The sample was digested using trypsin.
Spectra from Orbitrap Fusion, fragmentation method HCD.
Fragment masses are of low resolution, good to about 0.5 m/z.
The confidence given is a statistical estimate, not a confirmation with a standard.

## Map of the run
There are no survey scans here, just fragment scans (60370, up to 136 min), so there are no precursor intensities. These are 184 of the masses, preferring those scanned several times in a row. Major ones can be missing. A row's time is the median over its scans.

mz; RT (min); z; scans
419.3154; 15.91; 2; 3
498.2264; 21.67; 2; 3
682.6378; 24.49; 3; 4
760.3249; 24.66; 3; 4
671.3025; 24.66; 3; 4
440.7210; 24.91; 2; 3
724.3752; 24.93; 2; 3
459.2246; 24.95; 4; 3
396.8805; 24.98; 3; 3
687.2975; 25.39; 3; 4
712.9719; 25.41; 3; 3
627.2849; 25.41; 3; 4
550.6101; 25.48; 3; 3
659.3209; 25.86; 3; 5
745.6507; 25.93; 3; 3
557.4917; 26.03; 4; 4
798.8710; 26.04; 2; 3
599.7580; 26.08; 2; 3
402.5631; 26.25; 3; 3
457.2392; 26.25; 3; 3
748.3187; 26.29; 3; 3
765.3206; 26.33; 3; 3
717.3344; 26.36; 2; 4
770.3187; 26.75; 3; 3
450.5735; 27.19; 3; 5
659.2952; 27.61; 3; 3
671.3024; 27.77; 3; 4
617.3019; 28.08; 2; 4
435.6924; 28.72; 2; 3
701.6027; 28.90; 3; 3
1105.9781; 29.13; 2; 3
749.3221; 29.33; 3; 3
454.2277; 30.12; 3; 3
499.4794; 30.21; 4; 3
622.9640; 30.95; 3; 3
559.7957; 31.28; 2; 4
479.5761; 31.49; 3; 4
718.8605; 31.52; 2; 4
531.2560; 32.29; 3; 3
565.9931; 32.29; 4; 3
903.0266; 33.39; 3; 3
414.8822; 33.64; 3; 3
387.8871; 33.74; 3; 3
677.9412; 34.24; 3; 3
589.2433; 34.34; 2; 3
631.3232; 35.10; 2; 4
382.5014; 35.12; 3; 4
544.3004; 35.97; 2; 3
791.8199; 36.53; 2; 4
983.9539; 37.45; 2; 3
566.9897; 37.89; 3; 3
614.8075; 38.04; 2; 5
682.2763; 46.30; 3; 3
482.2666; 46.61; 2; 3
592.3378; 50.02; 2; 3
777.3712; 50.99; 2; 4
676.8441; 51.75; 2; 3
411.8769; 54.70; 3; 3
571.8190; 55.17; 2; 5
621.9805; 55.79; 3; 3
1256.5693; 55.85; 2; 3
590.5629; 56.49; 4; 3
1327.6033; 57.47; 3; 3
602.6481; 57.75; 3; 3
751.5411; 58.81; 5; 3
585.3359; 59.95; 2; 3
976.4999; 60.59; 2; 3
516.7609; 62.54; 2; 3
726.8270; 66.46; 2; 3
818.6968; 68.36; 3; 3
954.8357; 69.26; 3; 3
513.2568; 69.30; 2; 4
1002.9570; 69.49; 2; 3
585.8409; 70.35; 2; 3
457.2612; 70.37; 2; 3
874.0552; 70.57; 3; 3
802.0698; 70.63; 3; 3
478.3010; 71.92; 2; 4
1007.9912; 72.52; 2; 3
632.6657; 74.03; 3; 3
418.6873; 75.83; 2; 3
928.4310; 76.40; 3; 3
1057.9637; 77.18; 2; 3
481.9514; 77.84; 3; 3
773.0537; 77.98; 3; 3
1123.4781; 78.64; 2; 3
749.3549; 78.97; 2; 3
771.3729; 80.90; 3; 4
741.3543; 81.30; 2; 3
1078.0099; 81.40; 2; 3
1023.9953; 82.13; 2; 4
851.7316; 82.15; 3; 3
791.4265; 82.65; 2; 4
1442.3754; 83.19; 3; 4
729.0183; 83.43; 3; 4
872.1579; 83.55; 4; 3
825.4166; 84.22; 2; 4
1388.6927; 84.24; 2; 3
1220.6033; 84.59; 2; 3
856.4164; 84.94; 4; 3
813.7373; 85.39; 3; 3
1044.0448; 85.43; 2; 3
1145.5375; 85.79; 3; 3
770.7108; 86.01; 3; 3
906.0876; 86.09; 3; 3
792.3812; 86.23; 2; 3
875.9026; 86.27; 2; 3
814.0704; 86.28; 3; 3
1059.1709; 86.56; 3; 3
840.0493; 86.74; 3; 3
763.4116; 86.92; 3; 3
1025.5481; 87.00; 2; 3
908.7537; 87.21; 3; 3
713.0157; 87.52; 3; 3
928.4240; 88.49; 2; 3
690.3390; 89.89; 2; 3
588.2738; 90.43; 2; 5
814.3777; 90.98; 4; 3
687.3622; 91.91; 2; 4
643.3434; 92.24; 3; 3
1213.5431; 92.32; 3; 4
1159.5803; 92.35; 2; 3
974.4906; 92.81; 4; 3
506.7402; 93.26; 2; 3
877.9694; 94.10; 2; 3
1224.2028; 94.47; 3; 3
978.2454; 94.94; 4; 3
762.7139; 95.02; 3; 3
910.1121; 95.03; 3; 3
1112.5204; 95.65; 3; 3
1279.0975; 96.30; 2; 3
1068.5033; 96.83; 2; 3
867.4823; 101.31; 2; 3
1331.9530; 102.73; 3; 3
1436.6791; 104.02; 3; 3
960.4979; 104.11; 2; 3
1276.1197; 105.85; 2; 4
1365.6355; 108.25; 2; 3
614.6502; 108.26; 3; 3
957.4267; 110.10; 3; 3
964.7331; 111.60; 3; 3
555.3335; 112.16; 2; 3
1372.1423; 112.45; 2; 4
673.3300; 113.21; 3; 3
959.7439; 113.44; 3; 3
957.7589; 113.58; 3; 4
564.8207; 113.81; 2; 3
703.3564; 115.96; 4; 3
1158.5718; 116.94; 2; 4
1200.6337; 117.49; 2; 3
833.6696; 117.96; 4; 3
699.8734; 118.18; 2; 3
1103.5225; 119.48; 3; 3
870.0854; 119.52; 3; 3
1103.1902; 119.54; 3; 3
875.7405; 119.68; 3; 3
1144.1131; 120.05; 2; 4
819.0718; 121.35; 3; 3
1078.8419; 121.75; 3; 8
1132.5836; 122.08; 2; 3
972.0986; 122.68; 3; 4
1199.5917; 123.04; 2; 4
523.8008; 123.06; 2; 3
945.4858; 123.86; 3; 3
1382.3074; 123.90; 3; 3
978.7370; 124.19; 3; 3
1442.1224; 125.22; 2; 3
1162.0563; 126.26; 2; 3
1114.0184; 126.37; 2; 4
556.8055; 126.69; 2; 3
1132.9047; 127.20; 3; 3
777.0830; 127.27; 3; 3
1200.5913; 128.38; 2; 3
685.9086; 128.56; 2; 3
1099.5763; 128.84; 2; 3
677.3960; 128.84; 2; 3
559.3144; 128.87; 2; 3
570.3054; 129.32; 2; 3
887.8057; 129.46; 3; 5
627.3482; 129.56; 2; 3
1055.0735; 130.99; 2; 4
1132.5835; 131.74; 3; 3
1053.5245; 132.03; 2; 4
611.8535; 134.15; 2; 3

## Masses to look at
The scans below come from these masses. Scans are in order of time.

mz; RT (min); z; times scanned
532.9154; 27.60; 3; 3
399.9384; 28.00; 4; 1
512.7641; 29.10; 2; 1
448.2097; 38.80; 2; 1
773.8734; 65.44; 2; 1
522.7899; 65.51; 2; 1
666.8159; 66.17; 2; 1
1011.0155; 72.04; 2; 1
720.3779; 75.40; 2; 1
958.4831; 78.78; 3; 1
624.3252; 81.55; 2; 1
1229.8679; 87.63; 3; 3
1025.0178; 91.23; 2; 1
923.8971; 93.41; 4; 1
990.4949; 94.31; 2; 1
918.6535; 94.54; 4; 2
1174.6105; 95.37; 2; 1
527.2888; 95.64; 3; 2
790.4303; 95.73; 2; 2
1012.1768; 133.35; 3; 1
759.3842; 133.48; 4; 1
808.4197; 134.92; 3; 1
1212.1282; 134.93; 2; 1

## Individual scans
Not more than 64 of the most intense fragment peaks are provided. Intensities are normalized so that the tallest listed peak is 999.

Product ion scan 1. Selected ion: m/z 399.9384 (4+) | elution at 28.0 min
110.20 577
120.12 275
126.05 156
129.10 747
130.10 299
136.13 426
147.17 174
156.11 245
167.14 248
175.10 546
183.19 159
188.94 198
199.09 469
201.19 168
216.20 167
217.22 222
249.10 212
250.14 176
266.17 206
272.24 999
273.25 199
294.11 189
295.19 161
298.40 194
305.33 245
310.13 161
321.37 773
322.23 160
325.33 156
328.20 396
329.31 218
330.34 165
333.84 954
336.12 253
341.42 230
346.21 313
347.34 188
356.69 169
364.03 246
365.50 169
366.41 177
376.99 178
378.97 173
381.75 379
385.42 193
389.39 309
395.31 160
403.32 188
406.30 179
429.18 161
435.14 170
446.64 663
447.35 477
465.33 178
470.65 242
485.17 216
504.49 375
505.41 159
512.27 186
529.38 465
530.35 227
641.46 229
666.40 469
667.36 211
Peptide call: ESEMDLPEHKEPR (0.99)
Fragment ions: 110.20 imm(H), 175.10 y1, 199.09 b2-H2O, 217.22 b2, 272.24 y2, 328.20 b3-H2O, 333.84 y5²⁺, 346.21 b3, 446.64 y7²⁺, 529.38 y4, 666.40 y5, 667.36 y5 isotope

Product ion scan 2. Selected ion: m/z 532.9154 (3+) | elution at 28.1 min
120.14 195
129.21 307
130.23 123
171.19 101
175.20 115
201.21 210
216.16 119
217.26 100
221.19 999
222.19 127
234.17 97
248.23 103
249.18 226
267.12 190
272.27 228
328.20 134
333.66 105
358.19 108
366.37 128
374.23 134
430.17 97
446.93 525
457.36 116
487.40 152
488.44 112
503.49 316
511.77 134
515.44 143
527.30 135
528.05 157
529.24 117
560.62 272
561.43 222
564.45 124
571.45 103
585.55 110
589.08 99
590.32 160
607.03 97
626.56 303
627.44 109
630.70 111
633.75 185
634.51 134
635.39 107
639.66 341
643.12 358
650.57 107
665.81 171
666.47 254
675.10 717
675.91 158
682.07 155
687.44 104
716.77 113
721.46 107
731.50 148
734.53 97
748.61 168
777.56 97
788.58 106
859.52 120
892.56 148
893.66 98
The same neutral mass as scan 1, in a different charge state and at about the same time. Shared peaks include that scan's y1, y2, y5 and y7²⁺.
Peptide call: ESEMDLPEHKEPR (0.99)
Fragment ions: 175.20 y1, 272.27 y2, 328.20 b3-H2O, 446.93 y7²⁺, 503.49 y8²⁺, 527.30 p-H2O³⁺, 626.56 y10²⁺, 666.47 y5, 734.53 y12²⁺, 892.56 y7, 893.66 y7 isotope

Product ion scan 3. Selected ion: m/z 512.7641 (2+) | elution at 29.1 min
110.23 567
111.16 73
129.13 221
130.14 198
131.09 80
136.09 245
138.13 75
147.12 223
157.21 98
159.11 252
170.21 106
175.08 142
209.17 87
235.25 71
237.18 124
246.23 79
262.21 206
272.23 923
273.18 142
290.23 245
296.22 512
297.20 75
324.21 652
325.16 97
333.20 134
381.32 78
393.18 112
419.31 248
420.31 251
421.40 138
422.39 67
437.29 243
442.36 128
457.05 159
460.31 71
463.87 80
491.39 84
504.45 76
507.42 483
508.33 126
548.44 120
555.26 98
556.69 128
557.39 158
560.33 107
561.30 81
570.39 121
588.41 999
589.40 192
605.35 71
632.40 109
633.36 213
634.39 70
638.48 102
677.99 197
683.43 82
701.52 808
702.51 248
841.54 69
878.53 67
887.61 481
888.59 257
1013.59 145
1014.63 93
Peptide call: HWLPASGEK (0.99)
Fragment ions: 129.13 y1-H2O, 147.12 y1, 159.11 imm(W), 246.23 y5²⁺, 296.22 a2, 324.21 b2, 333.20 y3, 419.31 b3-H2O, 420.31 y4, 437.29 b3, 491.39 y5, 570.39 y6-H2O, 588.41 y6, 589.40 y6 isotope, 605.35 b5, 683.43 y7-H2O, 701.52 y7, 702.51 y7 isotope, 878.53 b8, 887.61 y8, 888.59 y8 isotope

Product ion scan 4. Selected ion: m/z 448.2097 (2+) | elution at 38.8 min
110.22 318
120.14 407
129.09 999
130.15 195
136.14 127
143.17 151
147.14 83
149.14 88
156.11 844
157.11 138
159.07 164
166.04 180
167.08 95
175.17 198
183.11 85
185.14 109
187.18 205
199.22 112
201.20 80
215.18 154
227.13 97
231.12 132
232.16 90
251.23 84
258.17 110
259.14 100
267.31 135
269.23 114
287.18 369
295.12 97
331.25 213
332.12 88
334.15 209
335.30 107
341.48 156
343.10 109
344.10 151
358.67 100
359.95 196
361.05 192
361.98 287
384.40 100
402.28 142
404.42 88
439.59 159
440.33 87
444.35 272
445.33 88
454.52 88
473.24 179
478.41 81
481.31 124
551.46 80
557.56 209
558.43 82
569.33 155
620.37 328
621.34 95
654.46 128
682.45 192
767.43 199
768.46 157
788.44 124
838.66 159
Peptide call: KFFADMH (0.99)
Fragment ions: 110.22 imm(H), 120.14 imm(F), 156.11 y1, 258.17 b2-H2O, 287.18 y2, 384.40 y6²⁺, 402.28 y3, 473.24 y4, 620.37 y5, 621.34 y5 isotope, 767.43 y6

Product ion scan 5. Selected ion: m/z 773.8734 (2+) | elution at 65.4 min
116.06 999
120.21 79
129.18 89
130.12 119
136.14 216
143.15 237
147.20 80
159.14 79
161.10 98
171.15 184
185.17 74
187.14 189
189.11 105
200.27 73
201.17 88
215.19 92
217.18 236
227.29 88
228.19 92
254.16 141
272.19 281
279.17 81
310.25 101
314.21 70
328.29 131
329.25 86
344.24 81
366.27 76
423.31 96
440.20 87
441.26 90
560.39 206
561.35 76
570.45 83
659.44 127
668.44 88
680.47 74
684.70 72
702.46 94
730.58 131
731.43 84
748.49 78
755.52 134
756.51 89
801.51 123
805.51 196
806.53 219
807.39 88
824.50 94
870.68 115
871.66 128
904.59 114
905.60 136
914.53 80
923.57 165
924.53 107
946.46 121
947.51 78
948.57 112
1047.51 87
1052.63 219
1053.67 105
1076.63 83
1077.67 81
Peptide call: GITINTSHVEYDTP (0.99)
Fragment ions: 116.06 y1, 136.14 imm(Y), 143.15 a2, 171.15 b2, 217.18 y2, 254.16 b3-H2O, 272.19 b3, 314.21 y3-H2O, 659.44 a7, 806.53 b8-H2O, 807.39 b8-H2O isotope, 824.50 b8, 905.60 b9-H2O, 923.57 b9, 924.53 b9 isotope, 1052.63 b10, 1053.67 b10 isotope

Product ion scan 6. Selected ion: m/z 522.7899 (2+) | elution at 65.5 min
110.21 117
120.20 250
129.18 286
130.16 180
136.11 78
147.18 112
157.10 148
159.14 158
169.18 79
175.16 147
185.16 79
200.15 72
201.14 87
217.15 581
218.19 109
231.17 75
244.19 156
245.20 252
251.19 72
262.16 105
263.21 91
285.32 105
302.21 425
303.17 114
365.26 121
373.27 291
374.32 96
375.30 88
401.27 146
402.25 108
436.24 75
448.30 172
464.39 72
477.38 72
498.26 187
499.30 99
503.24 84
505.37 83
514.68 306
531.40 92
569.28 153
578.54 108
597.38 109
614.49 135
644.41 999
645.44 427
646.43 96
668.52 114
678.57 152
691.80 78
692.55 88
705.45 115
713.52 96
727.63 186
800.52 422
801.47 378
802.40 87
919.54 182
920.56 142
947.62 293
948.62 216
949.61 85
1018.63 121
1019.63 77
Peptide call: PFGVPVSVDK (0.99)
Fragment ions: 120.20 imm(F), 129.18 y1-H2O, 147.18 y1, 217.15 a2, 244.19 y2-H2O, 245.20 b2, 262.16 y2, 302.21 b3, 373.27 a4, 401.27 b4, 448.30 y4, 498.26 b5, 514.68 p-NH3²⁺, 597.38 b6, 644.41 y6, 645.44 y6 isotope, 800.52 y8, 947.62 y9, 948.62 y9 isotope

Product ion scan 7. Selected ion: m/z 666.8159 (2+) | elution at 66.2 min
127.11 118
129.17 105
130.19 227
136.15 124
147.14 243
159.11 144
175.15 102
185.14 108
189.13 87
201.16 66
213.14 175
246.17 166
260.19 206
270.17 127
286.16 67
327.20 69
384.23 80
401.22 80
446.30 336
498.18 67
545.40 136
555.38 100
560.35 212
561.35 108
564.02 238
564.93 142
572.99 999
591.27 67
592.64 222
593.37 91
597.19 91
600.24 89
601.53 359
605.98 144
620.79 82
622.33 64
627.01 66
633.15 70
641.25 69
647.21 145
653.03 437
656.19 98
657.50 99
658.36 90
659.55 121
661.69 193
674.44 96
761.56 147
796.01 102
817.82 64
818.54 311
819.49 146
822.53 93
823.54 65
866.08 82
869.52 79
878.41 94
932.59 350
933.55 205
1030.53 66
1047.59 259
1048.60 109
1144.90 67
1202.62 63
Peptide call: MGPDNGSEVWLK (0.99)
Fragment ions: 129.17 y1-H2O, 130.19 y1-NH3, 147.14 y1, 159.11 imm(W), 189.13 b2, 260.19 y2, 286.16 b3, 384.23 b4-NH3, 401.22 b4, 446.30 y3, 498.18 b5-NH3, 545.40 y4, 564.02 y10-H2O²⁺, 572.99 y10²⁺, 601.53 y11²⁺, 641.25 b7-H2O, 674.44 y5, 761.56 y6, 818.54 y7, 819.49 y7 isotope, 869.52 b9-H2O, 932.59 y8, 933.55 y8 isotope, 1030.53 y9-NH3, 1047.59 y9, 1048.60 y9 isotope

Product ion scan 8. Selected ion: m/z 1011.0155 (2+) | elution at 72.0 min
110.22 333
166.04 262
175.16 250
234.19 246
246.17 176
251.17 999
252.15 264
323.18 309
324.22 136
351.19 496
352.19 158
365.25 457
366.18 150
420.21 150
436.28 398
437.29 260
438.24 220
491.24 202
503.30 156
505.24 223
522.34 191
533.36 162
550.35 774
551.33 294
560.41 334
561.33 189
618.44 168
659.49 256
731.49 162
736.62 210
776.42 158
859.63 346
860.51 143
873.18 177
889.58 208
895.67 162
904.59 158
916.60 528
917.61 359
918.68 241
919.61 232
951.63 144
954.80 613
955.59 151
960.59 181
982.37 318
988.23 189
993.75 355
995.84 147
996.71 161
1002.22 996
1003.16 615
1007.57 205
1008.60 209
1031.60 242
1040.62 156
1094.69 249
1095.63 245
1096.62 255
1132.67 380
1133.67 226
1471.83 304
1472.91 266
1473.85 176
Peptide call: IHNANPELTDGQIQAMLR (0.99)
Fragment ions: 110.22 imm(H), 175.16 y1, 234.19 b2-NH3, 251.17 b2, 365.25 b3, 366.18 b3 isotope, 436.28 b4, 522.34 a5, 533.36 b5-NH3, 550.35 b5, 551.33 b5 isotope, 618.44 y5, 731.49 y6, 736.62 y13²⁺, 776.42 b7, 859.63 y7, 860.51 y7 isotope, 889.58 b8, 916.60 y8, 917.61 y8 isotope, 954.80 y17²⁺, 1002.22 p-H2O²⁺, 1031.60 y9, 1132.67 y10, 1133.67 y10 isotope, 1471.83 y13, 1472.91 y13 isotope

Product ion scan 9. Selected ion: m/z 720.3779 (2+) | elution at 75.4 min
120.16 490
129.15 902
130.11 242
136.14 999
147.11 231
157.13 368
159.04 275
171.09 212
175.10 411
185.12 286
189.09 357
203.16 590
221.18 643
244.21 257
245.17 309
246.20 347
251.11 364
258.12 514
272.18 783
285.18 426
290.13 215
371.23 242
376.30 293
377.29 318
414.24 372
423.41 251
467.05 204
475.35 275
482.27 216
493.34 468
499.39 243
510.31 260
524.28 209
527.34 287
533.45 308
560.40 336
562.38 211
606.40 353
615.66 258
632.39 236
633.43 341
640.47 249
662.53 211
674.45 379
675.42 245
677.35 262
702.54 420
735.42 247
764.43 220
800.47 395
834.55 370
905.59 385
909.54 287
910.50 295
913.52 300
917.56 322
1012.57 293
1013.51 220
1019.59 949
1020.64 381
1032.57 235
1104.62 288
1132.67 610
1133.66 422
Peptide call: GVQELLGHANLSTT (0.99)
Fragment ions: 120.16 y1, 129.15 a2, 157.13 b2, 221.18 y2, 285.18 b3, 290.13 y3-H2O, 414.24 b4, 499.39 a5, 510.31 b5-NH3, 527.34 b5, 606.40 y6, 640.47 b6, 800.47 y8, 834.55 b8, 905.59 b9, 913.52 y9, 1019.59 b10, 1020.64 b10 isotope, 1132.67 b11, 1133.66 b11 isotope

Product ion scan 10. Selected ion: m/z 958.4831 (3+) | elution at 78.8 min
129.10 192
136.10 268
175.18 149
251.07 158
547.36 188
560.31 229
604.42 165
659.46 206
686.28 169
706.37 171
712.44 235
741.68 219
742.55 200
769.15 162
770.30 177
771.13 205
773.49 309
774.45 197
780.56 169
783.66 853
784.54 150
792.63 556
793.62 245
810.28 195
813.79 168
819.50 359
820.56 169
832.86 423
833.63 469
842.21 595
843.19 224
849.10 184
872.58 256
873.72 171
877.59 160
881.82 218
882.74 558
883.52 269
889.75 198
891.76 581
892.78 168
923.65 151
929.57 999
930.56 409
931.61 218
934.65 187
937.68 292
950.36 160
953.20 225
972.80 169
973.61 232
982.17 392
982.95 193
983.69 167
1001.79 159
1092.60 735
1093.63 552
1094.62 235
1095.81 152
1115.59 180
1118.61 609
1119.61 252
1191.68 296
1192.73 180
Peptide call: KVLFSHPGSN(deam)DLDATVVYGVNQDQLR (0.75)
Fragment ions: 136.10 imm(Y), 175.18 y1, 659.46 y5, 706.37 b13²⁺, 712.44 b6, 773.49 y6, 774.45 y6 isotope, 783.66 b15-H2O²⁺, 792.63 b15²⁺, 842.21 b16²⁺, 872.58 y7, 873.72 y7 isotope, 882.74 b17-H2O²⁺ or y24³⁺, 891.76 b17²⁺, 929.57 y8, 930.56 y8 isotope, 1001.79 b19²⁺, 1092.60 y9, 1093.63 y9 isotope, 1191.68 y10, 1192.73 y10 isotope

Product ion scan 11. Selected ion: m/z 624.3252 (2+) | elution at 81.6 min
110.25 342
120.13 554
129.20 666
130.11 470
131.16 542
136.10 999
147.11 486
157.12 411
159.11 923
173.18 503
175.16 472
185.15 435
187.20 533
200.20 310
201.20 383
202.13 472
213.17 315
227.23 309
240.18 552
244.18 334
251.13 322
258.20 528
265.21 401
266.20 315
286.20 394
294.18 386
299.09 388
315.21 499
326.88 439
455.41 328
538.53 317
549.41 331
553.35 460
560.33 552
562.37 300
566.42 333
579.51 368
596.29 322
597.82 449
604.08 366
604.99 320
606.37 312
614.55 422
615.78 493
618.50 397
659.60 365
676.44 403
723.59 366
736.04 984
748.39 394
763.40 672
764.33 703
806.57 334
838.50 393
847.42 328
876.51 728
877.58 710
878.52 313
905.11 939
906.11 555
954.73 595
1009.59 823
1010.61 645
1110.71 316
Peptide call: EQLMSVTGINR (0.70)
Fragment ions: 157.12 y1-H2O, 175.16 y1, 240.18 b2-H2O, 258.20 b2, 560.33 y5, 615.78 p-H2O²⁺, 659.60 y6

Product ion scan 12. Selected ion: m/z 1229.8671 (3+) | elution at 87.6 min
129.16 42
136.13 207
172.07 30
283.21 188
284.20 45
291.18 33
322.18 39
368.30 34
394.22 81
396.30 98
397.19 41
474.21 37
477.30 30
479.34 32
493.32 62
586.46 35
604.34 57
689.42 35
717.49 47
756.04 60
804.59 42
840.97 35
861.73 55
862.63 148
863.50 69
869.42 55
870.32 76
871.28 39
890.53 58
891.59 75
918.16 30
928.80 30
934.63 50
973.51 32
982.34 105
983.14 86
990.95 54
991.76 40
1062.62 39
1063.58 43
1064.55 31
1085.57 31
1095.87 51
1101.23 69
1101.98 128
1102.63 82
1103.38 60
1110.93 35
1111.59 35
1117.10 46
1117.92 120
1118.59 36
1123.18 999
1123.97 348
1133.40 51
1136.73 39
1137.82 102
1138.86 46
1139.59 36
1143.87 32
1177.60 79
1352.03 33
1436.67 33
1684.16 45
Peptide call: SAYPGQITSNM[+15.9949]FCAGYLEGGKDSCQGDSGGPVVCSGK isolated at M+1 (0.75) / SAYPGQITSNM[+15.9949]FCAGYLEGGKDSCQ[+0.9840]GDSGGPVVCSGK (0.05)
Fragment ions for the first candidate: 129.16 y1-H2O, 136.13 imm(Y), 291.18 y3, 322.18 b3, 394.22 y4, 493.32 y5, 586.46 b6-H2O, 604.34 b6, 689.42 y7, 717.49 b7, 840.97 y18²⁺, 869.42 y19²⁺, 890.53 y10, 982.34 y21-NH3²⁺, 1062.62 y12

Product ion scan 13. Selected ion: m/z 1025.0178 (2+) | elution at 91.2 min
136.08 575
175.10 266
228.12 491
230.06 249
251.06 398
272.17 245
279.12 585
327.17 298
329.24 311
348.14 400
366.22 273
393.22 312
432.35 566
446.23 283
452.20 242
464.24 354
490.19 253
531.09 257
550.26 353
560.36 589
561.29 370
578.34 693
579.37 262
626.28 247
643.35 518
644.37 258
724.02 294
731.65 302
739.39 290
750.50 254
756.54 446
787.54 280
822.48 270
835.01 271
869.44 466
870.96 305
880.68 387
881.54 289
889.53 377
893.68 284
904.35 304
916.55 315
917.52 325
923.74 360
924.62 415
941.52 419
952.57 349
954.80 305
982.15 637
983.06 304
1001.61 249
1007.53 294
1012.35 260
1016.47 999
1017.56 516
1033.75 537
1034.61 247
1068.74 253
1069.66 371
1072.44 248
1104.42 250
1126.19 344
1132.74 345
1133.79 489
Relative to scan 8, the neutral mass is about 28.00 Da heavier. Shared peaks include that scan's y1, y6, y8, y10 and y17²⁺. Moved by the same mass: scan 8's b2 to 279.12, b3 to 393.22, b4 to 464.24, b5 to 578.34, b8 to 917.52.
Peptide call: (fo)-IHNANPELTDGQIQAMLR (0.85)
Fragment ions: 175.10 y1, 251.06 a2, 279.12 b2, 393.22 b3, 446.23 b4-H2O, 464.24 b4, 490.19 y4, 560.36 b5-H2O, 578.34 b5, 579.37 b5 isotope, 731.65 y6, 787.54 b7-NH3, 916.55 y8, 917.52 b8, 954.80 y17²⁺, 1001.61 b9-NH3, 1016.47 p-H2O²⁺, 1132.74 y10

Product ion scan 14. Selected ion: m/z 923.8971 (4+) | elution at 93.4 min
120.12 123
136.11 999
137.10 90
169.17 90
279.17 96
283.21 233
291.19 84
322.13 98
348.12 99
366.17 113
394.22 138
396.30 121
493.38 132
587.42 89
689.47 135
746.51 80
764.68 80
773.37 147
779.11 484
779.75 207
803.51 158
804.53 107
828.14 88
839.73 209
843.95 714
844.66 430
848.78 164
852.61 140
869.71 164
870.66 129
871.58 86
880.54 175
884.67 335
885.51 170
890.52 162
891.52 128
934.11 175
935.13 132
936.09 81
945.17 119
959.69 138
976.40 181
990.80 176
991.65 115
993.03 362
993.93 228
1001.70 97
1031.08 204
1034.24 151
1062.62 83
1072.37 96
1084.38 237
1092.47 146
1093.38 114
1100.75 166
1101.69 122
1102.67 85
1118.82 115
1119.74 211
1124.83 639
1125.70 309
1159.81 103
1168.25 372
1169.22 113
Peptide call: unknown

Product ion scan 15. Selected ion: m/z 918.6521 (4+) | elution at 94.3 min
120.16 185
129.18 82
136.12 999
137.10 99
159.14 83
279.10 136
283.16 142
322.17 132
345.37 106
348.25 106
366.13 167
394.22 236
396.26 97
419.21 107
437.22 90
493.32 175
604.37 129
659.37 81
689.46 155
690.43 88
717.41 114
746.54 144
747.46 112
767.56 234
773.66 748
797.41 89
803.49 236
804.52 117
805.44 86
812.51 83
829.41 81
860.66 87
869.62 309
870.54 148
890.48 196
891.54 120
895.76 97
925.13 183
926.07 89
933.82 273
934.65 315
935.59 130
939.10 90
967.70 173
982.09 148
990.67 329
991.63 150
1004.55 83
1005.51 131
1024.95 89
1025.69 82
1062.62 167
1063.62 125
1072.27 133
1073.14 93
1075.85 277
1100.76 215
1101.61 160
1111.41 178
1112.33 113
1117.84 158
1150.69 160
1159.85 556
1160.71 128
Peptide call: SAYPGQITSNMFCAGYLEGGKDSCQGDSGGPVVCSGK isolated at M+1 (0.75) / SAYPGQITSN[+0.9840]MFCAGYLEGGKDSCQGDSGGPVVCSGK (0.10)
Fragment ions for the first candidate: 120.16 imm(F), 129.18 y1-H2O, 136.12 imm(Y), 159.14 b2, 322.17 b3, 345.37 y7²⁺, 394.22 y4, 419.21 b4, 493.32 y5, 604.37 b6, 689.46 y7, 690.43 y7 isotope, 717.41 b7, 746.54 y8, 803.49 y9, 804.52 y9 isotope, 812.51 y17²⁺, 869.62 y19²⁺, 890.48 y10, 891.54 y10 isotope, 967.70 b18²⁺, 990.67 y21²⁺, 1005.51 y11, 1062.62 y12, 1063.62 y12 isotope, 1072.27 y22²⁺, 1100.76 y23²⁺, 1150.69 b11

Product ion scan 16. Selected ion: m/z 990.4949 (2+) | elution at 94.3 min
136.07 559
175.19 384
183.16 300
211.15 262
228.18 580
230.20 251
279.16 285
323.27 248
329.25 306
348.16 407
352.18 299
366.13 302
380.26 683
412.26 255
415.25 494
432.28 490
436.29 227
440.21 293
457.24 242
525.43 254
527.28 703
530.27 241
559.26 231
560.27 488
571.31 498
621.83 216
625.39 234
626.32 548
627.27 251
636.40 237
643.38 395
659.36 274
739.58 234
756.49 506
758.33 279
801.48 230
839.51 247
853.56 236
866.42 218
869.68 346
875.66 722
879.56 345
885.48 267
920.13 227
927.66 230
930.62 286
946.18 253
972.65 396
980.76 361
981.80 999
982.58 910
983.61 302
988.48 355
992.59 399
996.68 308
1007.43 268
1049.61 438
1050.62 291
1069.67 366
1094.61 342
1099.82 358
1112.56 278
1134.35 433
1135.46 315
Peptide call: (fo)-ITHFVSSMGTTGTITGVSR (0.20) / IT(fo)HFVSSMGTTGTITGVSR (0.15)
Fragment ions for the first candidate: 175.19 y1, 352.18 a3, 380.26 b3, 525.43 y11²⁺, 527.28 b4, 625.39 y13-H2O²⁺, 626.32 b5, 627.27 b5 isotope, 869.68 y17²⁺, 920.13 y18²⁺, 981.80 p-H2O²⁺, 988.48 b9, 992.59 y10, 1049.61 y11, 1050.62 y11 isotope

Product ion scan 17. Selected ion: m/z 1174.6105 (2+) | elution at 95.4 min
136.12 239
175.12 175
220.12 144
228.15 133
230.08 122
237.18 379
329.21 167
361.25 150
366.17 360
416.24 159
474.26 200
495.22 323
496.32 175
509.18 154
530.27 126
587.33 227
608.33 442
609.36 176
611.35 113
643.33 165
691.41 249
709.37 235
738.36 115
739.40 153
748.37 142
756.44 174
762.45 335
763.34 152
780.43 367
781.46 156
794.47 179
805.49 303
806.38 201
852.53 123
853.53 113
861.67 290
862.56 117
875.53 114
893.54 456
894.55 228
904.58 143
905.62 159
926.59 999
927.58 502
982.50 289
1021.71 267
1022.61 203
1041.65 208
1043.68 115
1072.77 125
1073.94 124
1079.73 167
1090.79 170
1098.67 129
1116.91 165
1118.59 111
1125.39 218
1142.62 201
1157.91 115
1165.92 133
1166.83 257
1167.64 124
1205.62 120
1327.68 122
Peptide call: VHEELTALQGQTDPLEIIADR (0.99)
Fragment ions: 175.12 y1, 237.18 b2, 361.25 y3, 366.17 b3, 474.26 y4, 495.22 b4, 587.33 y5, 608.33 b5, 609.36 b5 isotope, 691.41 b6-H2O, 709.37 b6, 762.45 b7-H2O, 763.34 b7-H2O isotope, 780.43 b7, 781.46 b7 isotope, 875.53 b8-H2O, 893.54 b8, 894.55 b8 isotope, 926.59 y8, 927.58 y8 isotope, 1041.65 y9, 1125.39 y20²⁺, 1142.62 y10, 1327.68 y12

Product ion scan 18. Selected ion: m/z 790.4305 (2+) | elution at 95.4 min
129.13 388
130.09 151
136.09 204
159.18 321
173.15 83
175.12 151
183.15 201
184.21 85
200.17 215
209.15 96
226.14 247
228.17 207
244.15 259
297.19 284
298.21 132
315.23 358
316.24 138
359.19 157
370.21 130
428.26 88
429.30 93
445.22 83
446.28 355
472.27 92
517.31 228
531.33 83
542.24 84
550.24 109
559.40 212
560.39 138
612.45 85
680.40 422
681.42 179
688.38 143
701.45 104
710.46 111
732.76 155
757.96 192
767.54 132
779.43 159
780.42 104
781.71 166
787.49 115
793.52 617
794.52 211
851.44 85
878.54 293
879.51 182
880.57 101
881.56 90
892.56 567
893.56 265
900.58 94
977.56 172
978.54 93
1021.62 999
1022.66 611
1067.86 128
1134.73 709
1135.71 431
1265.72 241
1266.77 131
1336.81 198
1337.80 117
Peptide call: DKAMLEVLYATGLR (0.99)
Fragment ions: 136.09 imm(Y), 175.12 y1, 226.14 b2-H2O, 244.15 b2, 297.19 b3-H2O, 315.23 b3, 428.26 b4-H2O, 429.30 b4-NH3 or y4-NH3, 446.28 y4 or b4, 517.31 y5, 531.33 a5, 542.24 b5-NH3, 559.40 b5, 680.40 y6, 681.42 y6 isotope, 688.38 b6, 781.71 p-H2O²⁺, 787.49 b7, 793.52 y7, 794.52 y7 isotope, 892.56 y8, 893.56 y8 isotope, 900.58 b8, 1021.62 y9, 1022.66 y9 isotope, 1134.73 y10, 1135.71 y10 isotope, 1265.72 y11, 1266.77 y11 isotope, 1336.81 y12, 1337.80 y12 isotope

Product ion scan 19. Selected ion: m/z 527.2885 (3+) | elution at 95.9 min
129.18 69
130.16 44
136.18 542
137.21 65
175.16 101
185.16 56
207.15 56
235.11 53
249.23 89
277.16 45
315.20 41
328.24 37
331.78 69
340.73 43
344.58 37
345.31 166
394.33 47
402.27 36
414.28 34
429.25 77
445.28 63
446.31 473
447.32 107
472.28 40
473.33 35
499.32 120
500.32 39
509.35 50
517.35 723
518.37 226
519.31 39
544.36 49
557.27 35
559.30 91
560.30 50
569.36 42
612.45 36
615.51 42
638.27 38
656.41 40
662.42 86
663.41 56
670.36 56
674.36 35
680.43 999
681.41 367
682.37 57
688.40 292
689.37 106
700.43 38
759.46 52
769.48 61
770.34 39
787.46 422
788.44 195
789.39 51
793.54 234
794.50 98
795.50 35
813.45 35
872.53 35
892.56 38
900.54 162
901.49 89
The same neutral mass as scan 18, in a different charge state and at about the same time. Recurring here: scan 18's b6, b7, b8, y1, y5, y6, y7 and y8.
Peptide call: DKAMLEVLYATGLR (0.99)
Fragment ions: 136.18 imm(Y), 175.16 y1, 315.20 b3, 328.24 y3-NH3, 345.31 y3, 394.33 b7²⁺, 446.31 y4 or b4, 499.32 y5-H2O, 517.35 y5, 518.37 y5 isotope, 559.30 b5, 662.42 y6-H2O, 670.36 b6-H2O, 680.43 y6, 681.41 y6 isotope, 688.40 b6, 689.37 b6 isotope, 769.48 b7-H2O, 770.34 b7-H2O isotope, 787.46 b7, 788.44 b7 isotope, 793.54 y7, 794.50 y7 isotope, 892.56 y8, 900.54 b8, 901.49 b8 isotope

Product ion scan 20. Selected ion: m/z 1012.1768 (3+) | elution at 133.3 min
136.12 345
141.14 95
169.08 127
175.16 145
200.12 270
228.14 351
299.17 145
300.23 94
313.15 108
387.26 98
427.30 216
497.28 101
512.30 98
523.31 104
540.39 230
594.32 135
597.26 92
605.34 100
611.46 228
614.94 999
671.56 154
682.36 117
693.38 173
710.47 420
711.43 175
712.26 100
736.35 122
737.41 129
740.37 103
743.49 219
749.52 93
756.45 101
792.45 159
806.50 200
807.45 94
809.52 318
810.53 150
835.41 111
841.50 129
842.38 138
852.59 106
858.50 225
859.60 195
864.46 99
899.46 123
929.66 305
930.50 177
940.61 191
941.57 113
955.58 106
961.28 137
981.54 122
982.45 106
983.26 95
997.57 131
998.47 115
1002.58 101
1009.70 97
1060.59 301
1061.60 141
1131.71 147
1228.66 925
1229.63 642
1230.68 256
Peptide call: NIAQIAVVMGSCTAGGAYVPAMADENIIVR (0.90)
Fragment ions: 136.12 imm(Y), 175.16 y1, 228.14 b2, 299.17 b3, 387.26 y3, 427.30 b4, 523.31 b5-NH3, 540.39 b5, 594.32 b6-NH3 or b12²⁺, 611.46 b6, 614.94 y11²⁺, 710.47 b7, 711.43 b7 isotope, 737.41 b16²⁺, 743.49 y6, 809.52 b8, 810.53 b8 isotope, 841.50 y7-NH3, 858.50 y7, 929.66 y8, 930.50 y8 isotope, 940.61 b9, 941.57 b9 isotope, 997.57 b10, 1060.59 y9, 1061.60 y9 isotope, 1131.71 y10, 1228.66 y11, 1229.63 y11 isotope

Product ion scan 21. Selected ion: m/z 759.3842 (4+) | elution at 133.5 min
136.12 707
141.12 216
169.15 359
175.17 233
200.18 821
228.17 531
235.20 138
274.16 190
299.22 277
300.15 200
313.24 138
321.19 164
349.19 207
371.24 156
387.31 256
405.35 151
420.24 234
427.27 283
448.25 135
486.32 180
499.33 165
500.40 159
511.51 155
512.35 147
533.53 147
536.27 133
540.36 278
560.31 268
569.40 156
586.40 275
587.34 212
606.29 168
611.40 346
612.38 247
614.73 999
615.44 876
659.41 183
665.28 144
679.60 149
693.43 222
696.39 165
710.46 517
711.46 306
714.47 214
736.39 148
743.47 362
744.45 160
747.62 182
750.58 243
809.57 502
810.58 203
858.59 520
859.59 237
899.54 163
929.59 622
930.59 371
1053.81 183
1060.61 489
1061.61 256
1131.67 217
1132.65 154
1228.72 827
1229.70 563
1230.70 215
The same neutral mass as scan 20, in a different charge state and at about the same time. Recurring here: scan 20's y1, y3, y6, y7, y8, y9, y10 and y11.
Peptide call: NIAQIAVVMGSCTAGGAYVPAMADENIIVR (0.90)
Fragment ions: 136.12 imm(Y), 175.17 y1, 200.18 a2, 228.17 b2, 274.16 y2, 299.22 b3, 387.31 y3, 427.27 b4, 500.40 y4, 540.36 b5, 611.40 b6, 693.43 b7-NH3, 710.46 b7, 711.46 b7 isotope, 743.47 y6, 744.45 y6 isotope, 809.57 b8, 810.58 b8 isotope, 858.59 y7, 859.59 y7 isotope, 929.59 y8, 930.59 y8 isotope, 1053.81 b22²⁺, 1060.61 y9, 1061.61 y9 isotope, 1131.67 y10, 1132.65 y10 isotope, 1228.72 y11, 1229.70 y11 isotope

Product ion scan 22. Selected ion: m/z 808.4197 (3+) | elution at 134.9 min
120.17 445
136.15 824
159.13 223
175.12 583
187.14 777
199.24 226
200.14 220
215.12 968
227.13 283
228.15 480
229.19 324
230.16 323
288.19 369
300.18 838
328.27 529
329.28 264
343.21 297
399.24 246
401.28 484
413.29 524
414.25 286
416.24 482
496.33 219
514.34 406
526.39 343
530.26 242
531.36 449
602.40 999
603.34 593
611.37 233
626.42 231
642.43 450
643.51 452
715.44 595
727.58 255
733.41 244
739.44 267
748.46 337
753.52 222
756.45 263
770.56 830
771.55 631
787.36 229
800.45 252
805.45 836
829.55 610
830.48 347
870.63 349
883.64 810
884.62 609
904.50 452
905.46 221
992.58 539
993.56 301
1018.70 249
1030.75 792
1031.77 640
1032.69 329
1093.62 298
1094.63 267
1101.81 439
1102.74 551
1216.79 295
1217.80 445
Peptide call: ADILLLDNIDSFTYNLADQLR (0.99)
Fragment ions: 120.17 imm(F), 136.15 imm(Y), 159.13 a2, 175.12 y1, 187.14 b2, 288.19 y2, 300.18 b3, 399.24 y3-NH3, 413.29 b4, 416.24 y3, 526.39 b5, 531.36 y4, 602.40 y5, 715.44 y6, 829.55 y7, 830.48 y7 isotope, 992.58 y8, 993.56 y8 isotope, 1093.62 y9

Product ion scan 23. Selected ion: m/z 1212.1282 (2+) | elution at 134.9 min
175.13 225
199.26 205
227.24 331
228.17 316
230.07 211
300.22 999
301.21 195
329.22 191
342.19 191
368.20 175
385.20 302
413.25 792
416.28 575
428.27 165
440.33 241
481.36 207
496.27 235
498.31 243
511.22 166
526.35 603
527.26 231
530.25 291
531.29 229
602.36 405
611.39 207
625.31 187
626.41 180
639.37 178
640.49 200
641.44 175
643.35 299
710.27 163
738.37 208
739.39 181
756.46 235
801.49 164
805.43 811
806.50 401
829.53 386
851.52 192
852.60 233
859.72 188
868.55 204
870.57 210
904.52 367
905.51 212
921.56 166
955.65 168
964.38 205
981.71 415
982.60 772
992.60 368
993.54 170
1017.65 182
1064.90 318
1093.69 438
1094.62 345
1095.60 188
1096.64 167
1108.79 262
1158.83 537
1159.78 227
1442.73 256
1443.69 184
Same neutral mass as scan 22, at another charge and at about the same time. Recurring here: that scan's b5, y1, y3, y4, y5, y7, y8 and y9.
Peptide call: ADILLLDNIDSFTYNLADQLR (0.99)
Fragment ions: 175.13 y1, 300.22 b3, 413.25 b4, 416.28 y3, 498.31 a5, 526.35 b5, 527.26 b5 isotope, 531.29 y4, 602.36 y5, 611.39 a6, 639.37 b6, 829.53 y7, 851.52 b8-NH3, 868.55 b8, 981.71 b9, 992.60 y8, 993.54 y8 isotope, 1093.69 y9, 1094.62 y9 isotope, 1096.64 b10, 1442.73 y12, 1443.69 y12 isotope

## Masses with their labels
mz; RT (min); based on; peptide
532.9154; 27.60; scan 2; ESEMDLPEHKEPR
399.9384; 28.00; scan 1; ESEMDLPEHKEPR
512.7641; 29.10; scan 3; HWLPASGEK
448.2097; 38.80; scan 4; KFFADMH
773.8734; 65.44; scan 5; GITINTSHVEYDTP
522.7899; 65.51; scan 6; PFGVPVSVDK
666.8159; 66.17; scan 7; MGPDNGSEVWLK
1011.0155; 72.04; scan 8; IHNANPELTDGQIQAMLR
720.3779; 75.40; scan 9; GVQELLGHANLSTT
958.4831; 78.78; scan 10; KVLFSHPGSN(deam)DLDATVVYGVNQDQLR (uncertain)
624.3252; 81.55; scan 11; EQLMSVTGINR (uncertain)
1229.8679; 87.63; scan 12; SAYPGQITSNM[+15.9949]FCAGYLEGGKDSCQGDSGGPVVCSGK isolated at M+1 (uncertain)
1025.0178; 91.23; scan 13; (fo)-IHNANPELTDGQIQAMLR
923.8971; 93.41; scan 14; no label
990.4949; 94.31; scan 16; (fo)-ITHFVSSMGTTGTITGVSR (only a guess)
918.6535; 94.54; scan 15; SAYPGQITSNMFCAGYLEGGKDSCQGDSGGPVVCSGK isolated at M+1 (modification uncertain)
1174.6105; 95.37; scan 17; VHEELTALQGQTDPLEIIADR
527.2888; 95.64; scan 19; DKAMLEVLYATGLR
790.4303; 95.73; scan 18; DKAMLEVLYATGLR
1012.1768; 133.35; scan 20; NIAQIAVVMGSCTAGGAYVPAMADENIIVR
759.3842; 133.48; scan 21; NIAQIAVVMGSCTAGGAYVPAMADENIIVR
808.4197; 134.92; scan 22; ADILLLDNIDSFTYNLADQLR
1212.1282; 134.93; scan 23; ADILLLDNIDSFTYNLADQLR